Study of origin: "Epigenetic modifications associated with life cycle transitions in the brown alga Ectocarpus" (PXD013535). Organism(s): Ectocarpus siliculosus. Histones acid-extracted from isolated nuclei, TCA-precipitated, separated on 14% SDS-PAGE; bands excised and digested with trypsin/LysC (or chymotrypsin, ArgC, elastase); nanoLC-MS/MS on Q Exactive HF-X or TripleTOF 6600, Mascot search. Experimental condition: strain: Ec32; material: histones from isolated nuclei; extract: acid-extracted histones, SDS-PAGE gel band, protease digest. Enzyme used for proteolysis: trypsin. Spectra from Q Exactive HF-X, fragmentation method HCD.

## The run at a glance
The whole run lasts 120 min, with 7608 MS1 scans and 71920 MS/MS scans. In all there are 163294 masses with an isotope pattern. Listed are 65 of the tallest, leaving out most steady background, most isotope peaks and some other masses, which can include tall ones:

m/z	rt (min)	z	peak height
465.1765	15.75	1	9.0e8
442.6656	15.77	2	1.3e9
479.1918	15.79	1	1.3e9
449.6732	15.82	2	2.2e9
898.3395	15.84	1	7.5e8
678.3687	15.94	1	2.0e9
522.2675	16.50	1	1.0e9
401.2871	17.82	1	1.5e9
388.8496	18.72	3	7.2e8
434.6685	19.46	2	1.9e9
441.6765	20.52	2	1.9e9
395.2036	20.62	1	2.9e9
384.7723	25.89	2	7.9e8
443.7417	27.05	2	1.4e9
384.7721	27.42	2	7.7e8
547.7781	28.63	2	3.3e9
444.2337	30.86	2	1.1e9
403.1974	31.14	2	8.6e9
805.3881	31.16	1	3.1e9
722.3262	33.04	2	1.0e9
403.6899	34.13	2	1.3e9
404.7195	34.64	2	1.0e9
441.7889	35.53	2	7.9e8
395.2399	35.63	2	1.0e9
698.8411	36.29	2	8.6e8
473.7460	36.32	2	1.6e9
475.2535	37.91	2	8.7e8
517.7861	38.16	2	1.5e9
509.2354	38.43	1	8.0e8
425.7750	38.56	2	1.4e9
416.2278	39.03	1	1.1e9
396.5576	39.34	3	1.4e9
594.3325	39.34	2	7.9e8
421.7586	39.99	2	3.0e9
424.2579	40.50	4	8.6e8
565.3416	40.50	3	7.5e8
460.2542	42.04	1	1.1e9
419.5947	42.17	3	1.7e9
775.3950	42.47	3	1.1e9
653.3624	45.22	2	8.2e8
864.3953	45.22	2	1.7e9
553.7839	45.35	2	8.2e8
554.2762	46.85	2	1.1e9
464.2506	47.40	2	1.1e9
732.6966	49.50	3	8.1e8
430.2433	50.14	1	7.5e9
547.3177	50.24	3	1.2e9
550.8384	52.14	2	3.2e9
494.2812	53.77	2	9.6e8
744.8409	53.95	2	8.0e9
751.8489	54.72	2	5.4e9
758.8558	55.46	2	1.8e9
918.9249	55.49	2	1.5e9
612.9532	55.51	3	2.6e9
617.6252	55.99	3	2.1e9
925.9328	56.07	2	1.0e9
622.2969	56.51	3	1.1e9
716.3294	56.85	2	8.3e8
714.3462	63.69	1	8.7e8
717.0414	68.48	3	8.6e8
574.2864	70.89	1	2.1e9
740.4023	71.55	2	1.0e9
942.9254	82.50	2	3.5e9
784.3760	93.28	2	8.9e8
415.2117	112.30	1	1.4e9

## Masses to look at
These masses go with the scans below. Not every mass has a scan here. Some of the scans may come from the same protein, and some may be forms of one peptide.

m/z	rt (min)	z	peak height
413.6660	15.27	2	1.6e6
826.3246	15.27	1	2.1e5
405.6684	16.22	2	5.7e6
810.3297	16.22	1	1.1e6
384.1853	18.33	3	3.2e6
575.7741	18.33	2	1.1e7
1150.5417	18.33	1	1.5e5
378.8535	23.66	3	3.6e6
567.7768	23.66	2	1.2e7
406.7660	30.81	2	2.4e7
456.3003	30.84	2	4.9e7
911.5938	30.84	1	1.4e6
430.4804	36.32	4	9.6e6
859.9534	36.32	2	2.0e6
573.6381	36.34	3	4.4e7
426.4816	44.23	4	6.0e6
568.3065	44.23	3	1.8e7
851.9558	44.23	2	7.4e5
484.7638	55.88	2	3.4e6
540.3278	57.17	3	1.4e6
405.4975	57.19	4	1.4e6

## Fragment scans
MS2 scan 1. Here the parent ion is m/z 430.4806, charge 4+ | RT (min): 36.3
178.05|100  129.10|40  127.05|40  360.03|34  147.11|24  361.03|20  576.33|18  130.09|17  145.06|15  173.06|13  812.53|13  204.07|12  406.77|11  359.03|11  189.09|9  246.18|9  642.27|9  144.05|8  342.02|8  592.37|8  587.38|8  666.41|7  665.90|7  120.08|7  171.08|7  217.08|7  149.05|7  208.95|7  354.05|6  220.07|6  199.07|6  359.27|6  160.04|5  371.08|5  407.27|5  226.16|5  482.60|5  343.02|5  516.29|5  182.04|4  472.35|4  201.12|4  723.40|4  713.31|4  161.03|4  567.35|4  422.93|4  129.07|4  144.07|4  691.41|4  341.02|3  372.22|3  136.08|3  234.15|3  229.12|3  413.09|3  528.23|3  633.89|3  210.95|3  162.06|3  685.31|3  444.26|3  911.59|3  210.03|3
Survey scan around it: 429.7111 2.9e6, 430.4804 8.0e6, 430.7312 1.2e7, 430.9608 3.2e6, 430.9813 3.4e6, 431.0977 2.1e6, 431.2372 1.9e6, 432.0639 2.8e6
Peptide: GDTDM[Oxidation]GSKVPKDILVK (very strong)
Protein: Manganese stabilising protein (PsbO, D8LG03)
Ion assignments:
- 129.10: y1-H2O+
- 130.09: y1-NH3+
- 145.06: a2+
- 147.11: y1+
- 173.06: b2+
- 246.18: y2+
- 359.27: y3+
- 372.22: internal-GSKV
- 406.77: y7++
- 444.26: y12+++
- 472.35: y4+
- 482.60: y13+++
- 516.29: y14+++
- 567.35: internal-PKDIL
- 587.38: y5+
- 592.37: y11++
- 633.89: y12-CH4SO++
- 665.90: y12++
- 691.41: y13-CH4SO++
- 723.40: y13++
- 812.53: y7+
- 911.59: y8+

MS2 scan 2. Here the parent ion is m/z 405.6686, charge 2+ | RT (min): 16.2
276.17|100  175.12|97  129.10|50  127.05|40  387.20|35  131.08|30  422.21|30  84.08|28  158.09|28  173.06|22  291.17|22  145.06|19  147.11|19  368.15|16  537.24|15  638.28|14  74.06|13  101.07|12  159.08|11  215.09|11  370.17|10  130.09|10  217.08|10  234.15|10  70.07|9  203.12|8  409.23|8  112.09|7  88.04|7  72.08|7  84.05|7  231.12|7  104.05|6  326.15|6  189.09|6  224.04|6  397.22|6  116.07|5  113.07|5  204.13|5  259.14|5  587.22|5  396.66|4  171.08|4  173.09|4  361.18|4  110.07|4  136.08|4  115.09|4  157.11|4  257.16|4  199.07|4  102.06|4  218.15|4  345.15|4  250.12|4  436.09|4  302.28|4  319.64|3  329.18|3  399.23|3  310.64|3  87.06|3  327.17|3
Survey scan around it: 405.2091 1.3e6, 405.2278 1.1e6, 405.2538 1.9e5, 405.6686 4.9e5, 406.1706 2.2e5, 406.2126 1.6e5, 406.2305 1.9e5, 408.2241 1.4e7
Peptide: GDTDMGSK (very strong)
Protein: Manganese stabilising protein (PsbO, D8LG03)
Ion assignments:
- 74.06: immonium T
- 84.08: immonium K-NH3
- 88.04: immonium D
- 104.05: immonium M
- 129.10: y1-H2O+
- 130.09: y1-NH3+
- 145.06: a2+
- 147.11: y1+
- 173.06: b2+
- 234.15: y2+
- 291.17: y3+
- 310.64: y6-H2O++
- 319.64: y6++
- 368.15: y7-H2O++
- 396.66: p-H2O++
- 422.21: y4+
- 537.24: y5+
- 638.28: y6+

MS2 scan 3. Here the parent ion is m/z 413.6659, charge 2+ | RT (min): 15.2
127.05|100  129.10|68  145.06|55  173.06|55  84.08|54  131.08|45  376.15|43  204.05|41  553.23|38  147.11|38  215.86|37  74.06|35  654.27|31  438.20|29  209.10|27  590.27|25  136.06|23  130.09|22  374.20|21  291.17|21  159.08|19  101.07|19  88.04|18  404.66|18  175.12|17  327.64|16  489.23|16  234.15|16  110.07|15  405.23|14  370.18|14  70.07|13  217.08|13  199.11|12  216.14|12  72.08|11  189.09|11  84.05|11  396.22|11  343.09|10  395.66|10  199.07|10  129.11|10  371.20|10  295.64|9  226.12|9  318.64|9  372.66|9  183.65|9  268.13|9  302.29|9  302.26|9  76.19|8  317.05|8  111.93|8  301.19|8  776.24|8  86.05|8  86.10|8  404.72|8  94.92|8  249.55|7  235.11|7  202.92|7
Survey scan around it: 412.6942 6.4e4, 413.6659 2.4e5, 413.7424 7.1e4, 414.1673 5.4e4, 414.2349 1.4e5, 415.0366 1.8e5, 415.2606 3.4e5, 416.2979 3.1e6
Relative to scan 2, the neutral mass is about 15.99 Da heavier. Shared peaks include scan 2's b2+, y1+, y2+ and y3+. Moved by the same mass, divided by the ion's charge: scan 2's y4+ to 438.20, y5+ to 553.23, y6+ to 654.27, y6++ to 327.64.
Peptide: GDTDM[Oxidation]GSK (very strong)
Protein: Manganese stabilising protein (PsbO, D8LG03)
Ion assignments:
- 74.06: immonium T
- 84.08: immonium K-NH3
- 88.04: immonium D
- 129.10: y1-H2O+
- 130.09: y1-NH3+
- 145.06: a2+
- 147.11: y1+
- 173.06: b2+
- 216.14: y2-H2O+
- 234.15: y2+
- 291.17: y3+
- 295.64: y6-CH4SO++
- 318.64: y6-H2O++
- 327.64: y6++
- 374.20: y4-CH4SO+
- 376.15: y7-H2O++
- 404.66: p-H2O++
- 438.20: y4+
- 489.23: y5-CH4SO+
- 553.23: y5+
- 590.27: y6-CH4SO+
- 654.27: y6+

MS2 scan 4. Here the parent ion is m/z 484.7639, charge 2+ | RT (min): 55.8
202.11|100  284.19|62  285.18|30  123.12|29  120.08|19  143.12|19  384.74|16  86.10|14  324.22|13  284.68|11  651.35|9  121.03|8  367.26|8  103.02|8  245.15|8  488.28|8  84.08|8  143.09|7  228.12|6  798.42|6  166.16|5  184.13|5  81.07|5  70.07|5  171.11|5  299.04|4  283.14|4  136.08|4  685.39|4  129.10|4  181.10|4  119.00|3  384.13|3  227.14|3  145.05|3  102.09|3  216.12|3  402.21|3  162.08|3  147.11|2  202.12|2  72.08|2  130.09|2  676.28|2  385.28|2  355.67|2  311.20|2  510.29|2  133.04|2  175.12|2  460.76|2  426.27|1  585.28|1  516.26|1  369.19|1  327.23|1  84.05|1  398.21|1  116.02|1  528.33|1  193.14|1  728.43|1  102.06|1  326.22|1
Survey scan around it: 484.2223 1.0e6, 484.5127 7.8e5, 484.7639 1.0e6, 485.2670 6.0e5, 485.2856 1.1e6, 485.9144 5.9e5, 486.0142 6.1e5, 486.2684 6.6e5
Peptide: GIFYARIQ[Deamidated] (weak)
Protein: Manganese stabilising protein (PsbO, D8LG03), if the peptide is right
Ion assignments:
- 86.10: immonium L/I
- 120.08: immonium F
- 136.08: immonium Y
- 143.12: a2+
- 171.11: b2+
- 488.28: y4+
- 651.35: y5+
- 798.42: y6+

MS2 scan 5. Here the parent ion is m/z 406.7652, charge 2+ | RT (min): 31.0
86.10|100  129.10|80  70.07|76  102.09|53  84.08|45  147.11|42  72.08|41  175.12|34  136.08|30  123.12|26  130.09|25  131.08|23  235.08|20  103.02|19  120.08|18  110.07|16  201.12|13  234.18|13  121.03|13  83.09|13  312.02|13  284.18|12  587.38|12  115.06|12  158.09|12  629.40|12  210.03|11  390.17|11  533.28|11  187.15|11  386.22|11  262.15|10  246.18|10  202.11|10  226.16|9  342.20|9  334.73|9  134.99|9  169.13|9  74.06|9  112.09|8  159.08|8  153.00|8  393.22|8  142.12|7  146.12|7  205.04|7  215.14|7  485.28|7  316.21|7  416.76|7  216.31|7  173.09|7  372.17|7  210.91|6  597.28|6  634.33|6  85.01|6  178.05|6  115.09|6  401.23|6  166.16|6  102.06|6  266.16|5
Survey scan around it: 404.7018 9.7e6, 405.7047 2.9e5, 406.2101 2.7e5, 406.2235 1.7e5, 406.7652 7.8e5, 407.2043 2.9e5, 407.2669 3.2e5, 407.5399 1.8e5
Peptide: PKDILVK (very weak)
Protein: Manganese stabilising protein (PsbO, D8LG03), if the peptide is right
Ion assignments:
- 70.07: immonium P
- 72.08: immonium V
- 84.08: immonium K-NH3
- 86.10: immonium L/I
- 129.10: y1-H2O+
- 130.09: y1-NH3+
- 147.11: y1+
- 226.16: b2+
- 246.18: y2+
- 342.20: internal-DIL
- 587.38: y5+

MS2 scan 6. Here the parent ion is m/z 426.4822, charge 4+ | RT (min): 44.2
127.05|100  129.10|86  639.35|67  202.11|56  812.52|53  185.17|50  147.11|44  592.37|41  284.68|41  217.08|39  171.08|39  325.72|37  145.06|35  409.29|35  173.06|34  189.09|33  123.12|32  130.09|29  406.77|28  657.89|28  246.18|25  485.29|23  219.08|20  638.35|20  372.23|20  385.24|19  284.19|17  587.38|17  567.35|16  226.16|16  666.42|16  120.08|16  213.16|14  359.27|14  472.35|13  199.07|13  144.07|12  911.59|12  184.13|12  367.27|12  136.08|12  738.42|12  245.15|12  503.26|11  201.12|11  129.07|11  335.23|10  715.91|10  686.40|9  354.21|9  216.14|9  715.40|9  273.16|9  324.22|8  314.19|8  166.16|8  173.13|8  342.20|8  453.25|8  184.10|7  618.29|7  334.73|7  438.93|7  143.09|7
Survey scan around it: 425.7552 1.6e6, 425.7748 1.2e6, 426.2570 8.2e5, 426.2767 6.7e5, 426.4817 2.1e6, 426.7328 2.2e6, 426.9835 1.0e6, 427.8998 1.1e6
Relative to scan 1, the neutral mass is about 15.99 Da lighter. Recurring here: that scan's y2+, y3+, y4+, y5+, y7+, y7++, y8+ and y11++. Shifted by that mass, divided by the ion's charge: that scan's y12++ to 657.89, y12+++ to 438.93.
Peptide: GDTDMGSKVPKDILVK (very strong)
Protein: Manganese stabilising protein (PsbO, D8LG03)
Ion assignments:
- 129.10: y1-H2O+
- 130.09: y1-NH3+
- 145.06: a2+
- 147.11: y1+
- 173.06: b2+
- 246.18: y2+
- 273.16: internal-GSK
- 342.20: internal-DIL
- 359.27: y3+
- 372.23: internal-GSKV
- 406.77: y7++
- 438.93: y12+++
- 472.35: y4+
- 567.35: internal-PKDIL
- 587.38: y5+
- 592.37: y11++
- 657.89: y12++
- 666.42: internal-PKDILV
- 812.52: y7+
- 911.59: y8+

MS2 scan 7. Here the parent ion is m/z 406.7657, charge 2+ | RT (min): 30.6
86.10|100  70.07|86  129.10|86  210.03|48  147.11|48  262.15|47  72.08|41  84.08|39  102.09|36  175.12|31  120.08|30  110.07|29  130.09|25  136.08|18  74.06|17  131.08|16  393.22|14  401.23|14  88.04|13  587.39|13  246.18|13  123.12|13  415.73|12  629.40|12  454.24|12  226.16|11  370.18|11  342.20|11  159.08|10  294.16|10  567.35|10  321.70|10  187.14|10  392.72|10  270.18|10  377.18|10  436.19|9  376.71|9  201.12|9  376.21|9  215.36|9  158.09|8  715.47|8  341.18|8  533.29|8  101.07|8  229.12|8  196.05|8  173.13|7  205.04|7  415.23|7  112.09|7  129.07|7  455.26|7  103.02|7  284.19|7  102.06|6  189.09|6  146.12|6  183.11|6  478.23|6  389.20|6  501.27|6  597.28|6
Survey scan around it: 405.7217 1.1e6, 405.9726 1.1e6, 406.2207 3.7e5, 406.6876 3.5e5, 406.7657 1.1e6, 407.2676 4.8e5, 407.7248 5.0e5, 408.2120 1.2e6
Peptide: PKDILVK (weak)
Protein: Manganese stabilising protein (PsbO, D8LG03), if the peptide is right
Ion assignments:
- 70.07: immonium P
- 72.08: immonium V
- 84.08: immonium K-NH3
- 86.10: immonium L/I
- 88.04: immonium D
- 129.10: y1-H2O+
- 130.09: y1-NH3+
- 147.11: y1+
- 226.16: b2+
- 246.18: y2+
- 341.18: b3+
- 342.20: internal-DIL
- 567.35: b5+
- 715.47: y6+

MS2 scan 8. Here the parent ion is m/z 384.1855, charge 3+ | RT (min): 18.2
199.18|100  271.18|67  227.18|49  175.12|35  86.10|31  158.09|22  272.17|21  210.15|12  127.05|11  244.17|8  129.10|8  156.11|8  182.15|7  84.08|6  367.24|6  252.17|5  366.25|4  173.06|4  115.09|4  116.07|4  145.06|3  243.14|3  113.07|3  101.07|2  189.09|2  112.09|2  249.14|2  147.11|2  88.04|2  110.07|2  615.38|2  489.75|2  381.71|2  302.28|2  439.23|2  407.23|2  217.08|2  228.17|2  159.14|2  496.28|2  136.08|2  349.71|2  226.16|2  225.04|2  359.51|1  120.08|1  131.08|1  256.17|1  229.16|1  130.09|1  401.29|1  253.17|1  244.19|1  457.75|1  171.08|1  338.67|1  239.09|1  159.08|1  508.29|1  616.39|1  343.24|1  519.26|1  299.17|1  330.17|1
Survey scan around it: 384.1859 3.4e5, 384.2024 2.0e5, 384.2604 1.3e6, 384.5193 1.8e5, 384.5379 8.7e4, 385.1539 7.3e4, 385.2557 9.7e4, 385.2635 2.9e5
Against scan 3, this peptide measures about 324.22 Da heavier. Shared peaks include that scan's b2+ and y1+. Shifted by that mass, divided by the ion's charge: that scan's y3+ to 615.38 (y6+ here), y6++ to 489.75 (y9++ here).
Peptide: GDTDM[Oxidation]GSKVPK (strong)
Protein: Manganese stabilising protein (PsbO, D8LG03)
Ion assignments:
- 84.08: immonium K-NH3
- 88.04: immonium D
- 129.10: y1-H2O+
- 130.09: y1-NH3+
- 145.06: a2+
- 147.11: y1+
- 173.06: b2+
- 226.16: y2-H2O+
- 244.17: y2+
- 343.24: y3+
- 349.71: y7-CH4SO++
- 381.71: y7++
- 407.23: y8-CH4SO++
- 439.23: y8++
- 457.75: y9-CH4SO++
- 489.75: y9++
- 615.38: y6+

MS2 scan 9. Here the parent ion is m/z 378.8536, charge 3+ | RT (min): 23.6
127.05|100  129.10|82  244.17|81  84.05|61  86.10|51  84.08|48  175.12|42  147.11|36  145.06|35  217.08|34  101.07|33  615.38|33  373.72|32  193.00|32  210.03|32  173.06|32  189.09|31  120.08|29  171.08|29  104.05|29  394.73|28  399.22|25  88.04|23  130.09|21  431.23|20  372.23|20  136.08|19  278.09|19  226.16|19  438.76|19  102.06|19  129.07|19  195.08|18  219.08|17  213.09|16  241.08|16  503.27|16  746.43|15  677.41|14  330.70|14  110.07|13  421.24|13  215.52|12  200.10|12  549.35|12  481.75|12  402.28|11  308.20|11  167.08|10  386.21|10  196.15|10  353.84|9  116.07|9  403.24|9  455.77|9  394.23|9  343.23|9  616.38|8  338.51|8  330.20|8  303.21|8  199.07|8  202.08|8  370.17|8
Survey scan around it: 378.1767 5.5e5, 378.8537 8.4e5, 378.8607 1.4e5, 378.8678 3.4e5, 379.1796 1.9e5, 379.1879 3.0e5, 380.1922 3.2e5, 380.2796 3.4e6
Relative to scan 8, the neutral mass is about 16.00 Da lighter. Shared peaks include that scan's b2+, y1+, y2+, y3+ and y6+. Shifted by that mass, divided by the ion's charge: scan 8's y7++ to 373.72, y8++ to 431.23, y9++ to 481.75.
Peptide: GDTDMGSKVPK (very strong)
Protein: Manganese stabilising protein (PsbO, D8LG03)
Ion assignments:
- 84.08: immonium K-NH3
- 88.04: immonium D
- 104.05: immonium M
- 129.10: y1-H2O+
- 130.09: y1-NH3+
- 145.06: a2+
- 147.11: y1+
- 173.06: b2+
- 226.16: y2-H2O+
- 244.17: y2+
- 308.20: y6++
- 343.23: y3+
- 372.23: internal-GSKV
- 373.72: y7++
- 431.23: y8++
- 481.75: y9++
- 615.38: y6+
- 746.43: y7+

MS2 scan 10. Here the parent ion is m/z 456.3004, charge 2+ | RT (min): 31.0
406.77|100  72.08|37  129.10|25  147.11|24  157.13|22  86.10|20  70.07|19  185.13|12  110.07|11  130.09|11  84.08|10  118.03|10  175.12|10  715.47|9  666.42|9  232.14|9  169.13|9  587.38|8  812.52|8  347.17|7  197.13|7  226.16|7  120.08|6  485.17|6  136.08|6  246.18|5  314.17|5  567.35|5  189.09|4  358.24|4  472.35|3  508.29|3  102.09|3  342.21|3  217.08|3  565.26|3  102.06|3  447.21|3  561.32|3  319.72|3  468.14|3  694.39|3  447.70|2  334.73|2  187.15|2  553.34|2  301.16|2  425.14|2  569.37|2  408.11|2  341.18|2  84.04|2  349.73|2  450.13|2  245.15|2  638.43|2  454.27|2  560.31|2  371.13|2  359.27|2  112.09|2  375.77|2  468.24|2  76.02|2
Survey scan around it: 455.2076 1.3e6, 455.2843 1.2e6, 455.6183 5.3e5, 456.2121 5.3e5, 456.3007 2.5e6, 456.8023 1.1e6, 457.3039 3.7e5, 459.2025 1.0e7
Compared with scan 6, the neutral mass is about 791.31 Da lighter. The peaks in common include scan 6's y1+, y2+, y3+, y4+, y5+, y7+ and y7++.
Peptide: VPKDILVK (very strong)
Protein: Manganese stabilising protein (PsbO, D8LG03)
Ion assignments:
- 70.07: immonium P
- 72.08: immonium V
- 84.08: immonium K-NH3
- 86.10: immonium L/I
- 129.10: y1-H2O+
- 130.09: y1-NH3+
- 147.11: y1+
- 169.13: a2+
- 197.13: b2+
- 226.16: internal-PK
- 246.18: y2+
- 341.18: internal-PKD
- 342.21: internal-DIL
- 349.73: y6-NH3++
- 358.24: y6++
- 359.27: y3+
- 406.77: y7++
- 454.27: internal-PKDI
- 472.35: y4+
- 553.34: b5+
- 567.35: internal-PKDIL
- 569.37: y5-H2O+
- 587.38: y5+
- 638.43: a6+
- 666.42: b6+
- 715.47: y6+
- 812.52: y7+

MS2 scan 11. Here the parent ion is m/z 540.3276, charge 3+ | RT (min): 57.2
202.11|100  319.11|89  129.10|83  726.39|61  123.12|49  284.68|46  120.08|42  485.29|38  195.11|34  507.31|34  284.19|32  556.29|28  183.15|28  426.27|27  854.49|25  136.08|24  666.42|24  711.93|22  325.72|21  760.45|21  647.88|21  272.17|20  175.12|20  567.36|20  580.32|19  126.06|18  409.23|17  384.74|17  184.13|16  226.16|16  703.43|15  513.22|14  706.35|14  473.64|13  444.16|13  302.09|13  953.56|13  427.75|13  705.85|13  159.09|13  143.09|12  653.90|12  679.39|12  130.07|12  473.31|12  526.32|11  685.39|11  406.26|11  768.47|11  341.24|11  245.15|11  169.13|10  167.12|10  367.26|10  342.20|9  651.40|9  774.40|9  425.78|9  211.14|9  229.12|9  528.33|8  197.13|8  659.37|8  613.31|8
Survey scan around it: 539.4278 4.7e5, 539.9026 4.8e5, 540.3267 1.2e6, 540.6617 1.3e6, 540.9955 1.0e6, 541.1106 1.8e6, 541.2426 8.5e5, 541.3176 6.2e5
Against scan 10, this peptide measures about 707.37 Da heavier. Recurring here: that scan's b2+ and b6+. Shifted by that mass, divided by the ion's charge: that scan's y1+ to 854.49 (y7+ here), y2+ to 953.56 (y8+ here), y6++ to 711.93 (y12++ here), y7++ to 760.45 (y13++ here).
Peptide: VPKDILVKGIFYAR (very strong)
Protein: Manganese stabilising protein (PsbO, D8LG03)
Ion assignments:
- 120.08: immonium F
- 136.08: immonium Y
- 169.13: a2+
- 175.12: y1+
- 197.13: b2+
- 342.20: internal-DIL
- 427.75: y7++
- 507.31: y13+++
- 556.29: y4+
- 647.88: y11++
- 666.42: b6+
- 711.93: y12++
- 726.39: y6+
- 760.45: y13++
- 854.49: y7+
- 953.56: y8+
Apparently also in the isolation window: RTPPAGVFYQGWSATPIANGSLGHDIHHPR (6+, m/z 540.77): y2+ 272.17, b6+ 580.32, y5+ 659.37, b7+ 679.39, y6+ 774.40

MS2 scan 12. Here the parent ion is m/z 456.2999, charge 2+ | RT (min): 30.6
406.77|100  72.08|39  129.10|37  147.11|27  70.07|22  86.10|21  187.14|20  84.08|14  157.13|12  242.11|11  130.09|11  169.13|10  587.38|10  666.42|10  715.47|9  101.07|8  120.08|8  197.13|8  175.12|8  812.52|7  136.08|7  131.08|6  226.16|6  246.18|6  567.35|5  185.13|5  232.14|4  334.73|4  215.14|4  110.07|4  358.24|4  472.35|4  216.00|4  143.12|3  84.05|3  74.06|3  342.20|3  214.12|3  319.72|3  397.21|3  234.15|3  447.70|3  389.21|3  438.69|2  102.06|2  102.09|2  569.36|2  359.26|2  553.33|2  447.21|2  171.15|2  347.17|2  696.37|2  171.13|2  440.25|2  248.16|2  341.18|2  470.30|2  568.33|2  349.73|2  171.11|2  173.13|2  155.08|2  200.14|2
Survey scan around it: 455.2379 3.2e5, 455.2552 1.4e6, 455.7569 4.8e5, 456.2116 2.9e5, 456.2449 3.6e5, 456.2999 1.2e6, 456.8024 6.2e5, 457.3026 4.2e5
Same precursor as scan 10 and at about the same time. The peaks in common include scan 10's y2+, y3+, y4+, y5+, y6+, y6++, y7+ and y7++.
Peptide: VPKDILVK (very strong)
Protein: Manganese stabilising protein (PsbO, D8LG03)
Ion assignments:
- 70.07: immonium P
- 72.08: immonium V
- 84.08: immonium K-NH3
- 86.10: immonium L/I
- 129.10: y1-H2O+
- 130.09: y1-NH3+
- 147.11: y1+
- 169.13: a2+
- 197.13: b2+
- 226.16: internal-PK
- 246.18: y2+
- 341.18: internal-PKD
- 342.20: internal-DIL
- 349.73: y6-NH3++
- 358.24: y6++
- 359.26: y3+
- 406.77: y7++
- 440.25: b4+
- 470.30: internal-KDIL
- 472.35: y4+
- 553.33: b5+
- 567.35: internal-PKDIL
- 569.36: y5-H2O+
- 587.38: y5+
- 666.42: b6+
- 715.47: y6+
- 812.52: y7+

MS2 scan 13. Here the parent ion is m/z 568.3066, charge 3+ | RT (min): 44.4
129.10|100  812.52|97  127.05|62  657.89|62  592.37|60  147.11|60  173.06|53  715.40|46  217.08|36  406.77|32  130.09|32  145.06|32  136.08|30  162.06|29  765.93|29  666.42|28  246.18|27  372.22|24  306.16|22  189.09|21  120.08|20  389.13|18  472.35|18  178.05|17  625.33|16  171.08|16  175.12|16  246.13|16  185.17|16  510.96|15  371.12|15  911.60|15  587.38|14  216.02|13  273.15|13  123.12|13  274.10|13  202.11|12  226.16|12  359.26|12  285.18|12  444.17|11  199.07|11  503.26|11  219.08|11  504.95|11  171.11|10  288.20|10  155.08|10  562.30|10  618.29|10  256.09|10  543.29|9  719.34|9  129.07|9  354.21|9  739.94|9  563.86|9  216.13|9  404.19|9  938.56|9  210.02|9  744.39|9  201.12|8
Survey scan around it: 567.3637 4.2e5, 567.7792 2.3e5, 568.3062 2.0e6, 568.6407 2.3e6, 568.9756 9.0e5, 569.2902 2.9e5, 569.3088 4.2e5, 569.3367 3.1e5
The same neutral mass as scan 6, in a different charge state and at about the same time. The peaks in common include that scan's y3+, y4+, y5+, y7+, y7++, y8+, y11++ and y12++.
Peptide: GDTDMGSKVPKDILVK (very strong)
Protein: Manganese stabilising protein (PsbO, D8LG03)
Ion assignments:
- 129.10: y1-H2O+
- 130.09: y1-NH3+
- 145.06: a2+
- 147.11: y1+
- 173.06: b2+
- 189.09: internal-DT-CO
- 199.07: internal-DT-H2O
- 216.13: internal-SK
- 217.08: internal-DT
- 226.16: internal-PK
- 246.18: y2+
- 256.09: b3-H2O+
- 273.15: internal-GSK
- 274.10: b3+
- 285.18: y5-H2O++
- 359.26: y3+
- 371.12: b4-H2O+
- 372.22: internal-GSKV
- 389.13: b4+
- 404.19: internal-MGSK
- 406.77: y7++
- 472.35: y4+
- 510.96: y14+++
- 562.30: p-H2O+++
- 563.86: y10++
- 587.38: y5+
- 592.37: y11++
- 657.89: y12++
- 666.42: internal-PKDILV
- 715.40: y13++
- 765.93: y14++
- 812.52: y7+
- 911.60: y8+

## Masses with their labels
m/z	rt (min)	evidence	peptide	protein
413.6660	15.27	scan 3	GDTDM[Oxidation]GSK	PsbO
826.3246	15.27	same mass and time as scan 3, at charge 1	GDTDM[Oxidation]GSK	PsbO
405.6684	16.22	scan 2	GDTDMGSK	PsbO
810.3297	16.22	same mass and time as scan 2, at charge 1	GDTDMGSK	PsbO
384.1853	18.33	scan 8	GDTDM[Oxidation]GSKVPK	PsbO
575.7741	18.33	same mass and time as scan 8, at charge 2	GDTDM[Oxidation]GSKVPK	PsbO
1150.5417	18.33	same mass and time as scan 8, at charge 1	GDTDM[Oxidation]GSKVPK	PsbO
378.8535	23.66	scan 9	GDTDMGSKVPK	PsbO
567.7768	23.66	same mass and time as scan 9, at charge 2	GDTDMGSKVPK	PsbO
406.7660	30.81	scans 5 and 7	PKDILVK (only a guess)	PsbO, if the peptide is right
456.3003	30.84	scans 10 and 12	VPKDILVK	PsbO
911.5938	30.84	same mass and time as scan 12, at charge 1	VPKDILVK	PsbO
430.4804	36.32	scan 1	GDTDM[Oxidation]GSKVPKDILVK	PsbO
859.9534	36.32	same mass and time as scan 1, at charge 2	GDTDM[Oxidation]GSKVPKDILVK	PsbO
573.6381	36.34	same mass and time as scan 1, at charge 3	GDTDM[Oxidation]GSKVPKDILVK	PsbO
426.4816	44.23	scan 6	GDTDMGSKVPKDILVK	PsbO
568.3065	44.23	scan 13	GDTDMGSKVPKDILVK	PsbO
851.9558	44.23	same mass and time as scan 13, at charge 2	GDTDMGSKVPKDILVK	PsbO
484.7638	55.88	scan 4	GIFYARIQ[Deamidated] (only a guess)	PsbO, if the peptide is right
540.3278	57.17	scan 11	VPKDILVKGIFYAR	PsbO
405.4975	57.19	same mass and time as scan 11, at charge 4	VPKDILVKGIFYAR	PsbO

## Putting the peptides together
- Scans 1, 2, 3, 6, 8, 9, 10, 11, 12 and 13: 5 peptides of Manganese stabilising protein (PsbO, D8LG03). These scans cover residues 302-323 of its 325 residues. Scans 4, 5 and 7 may belong here too.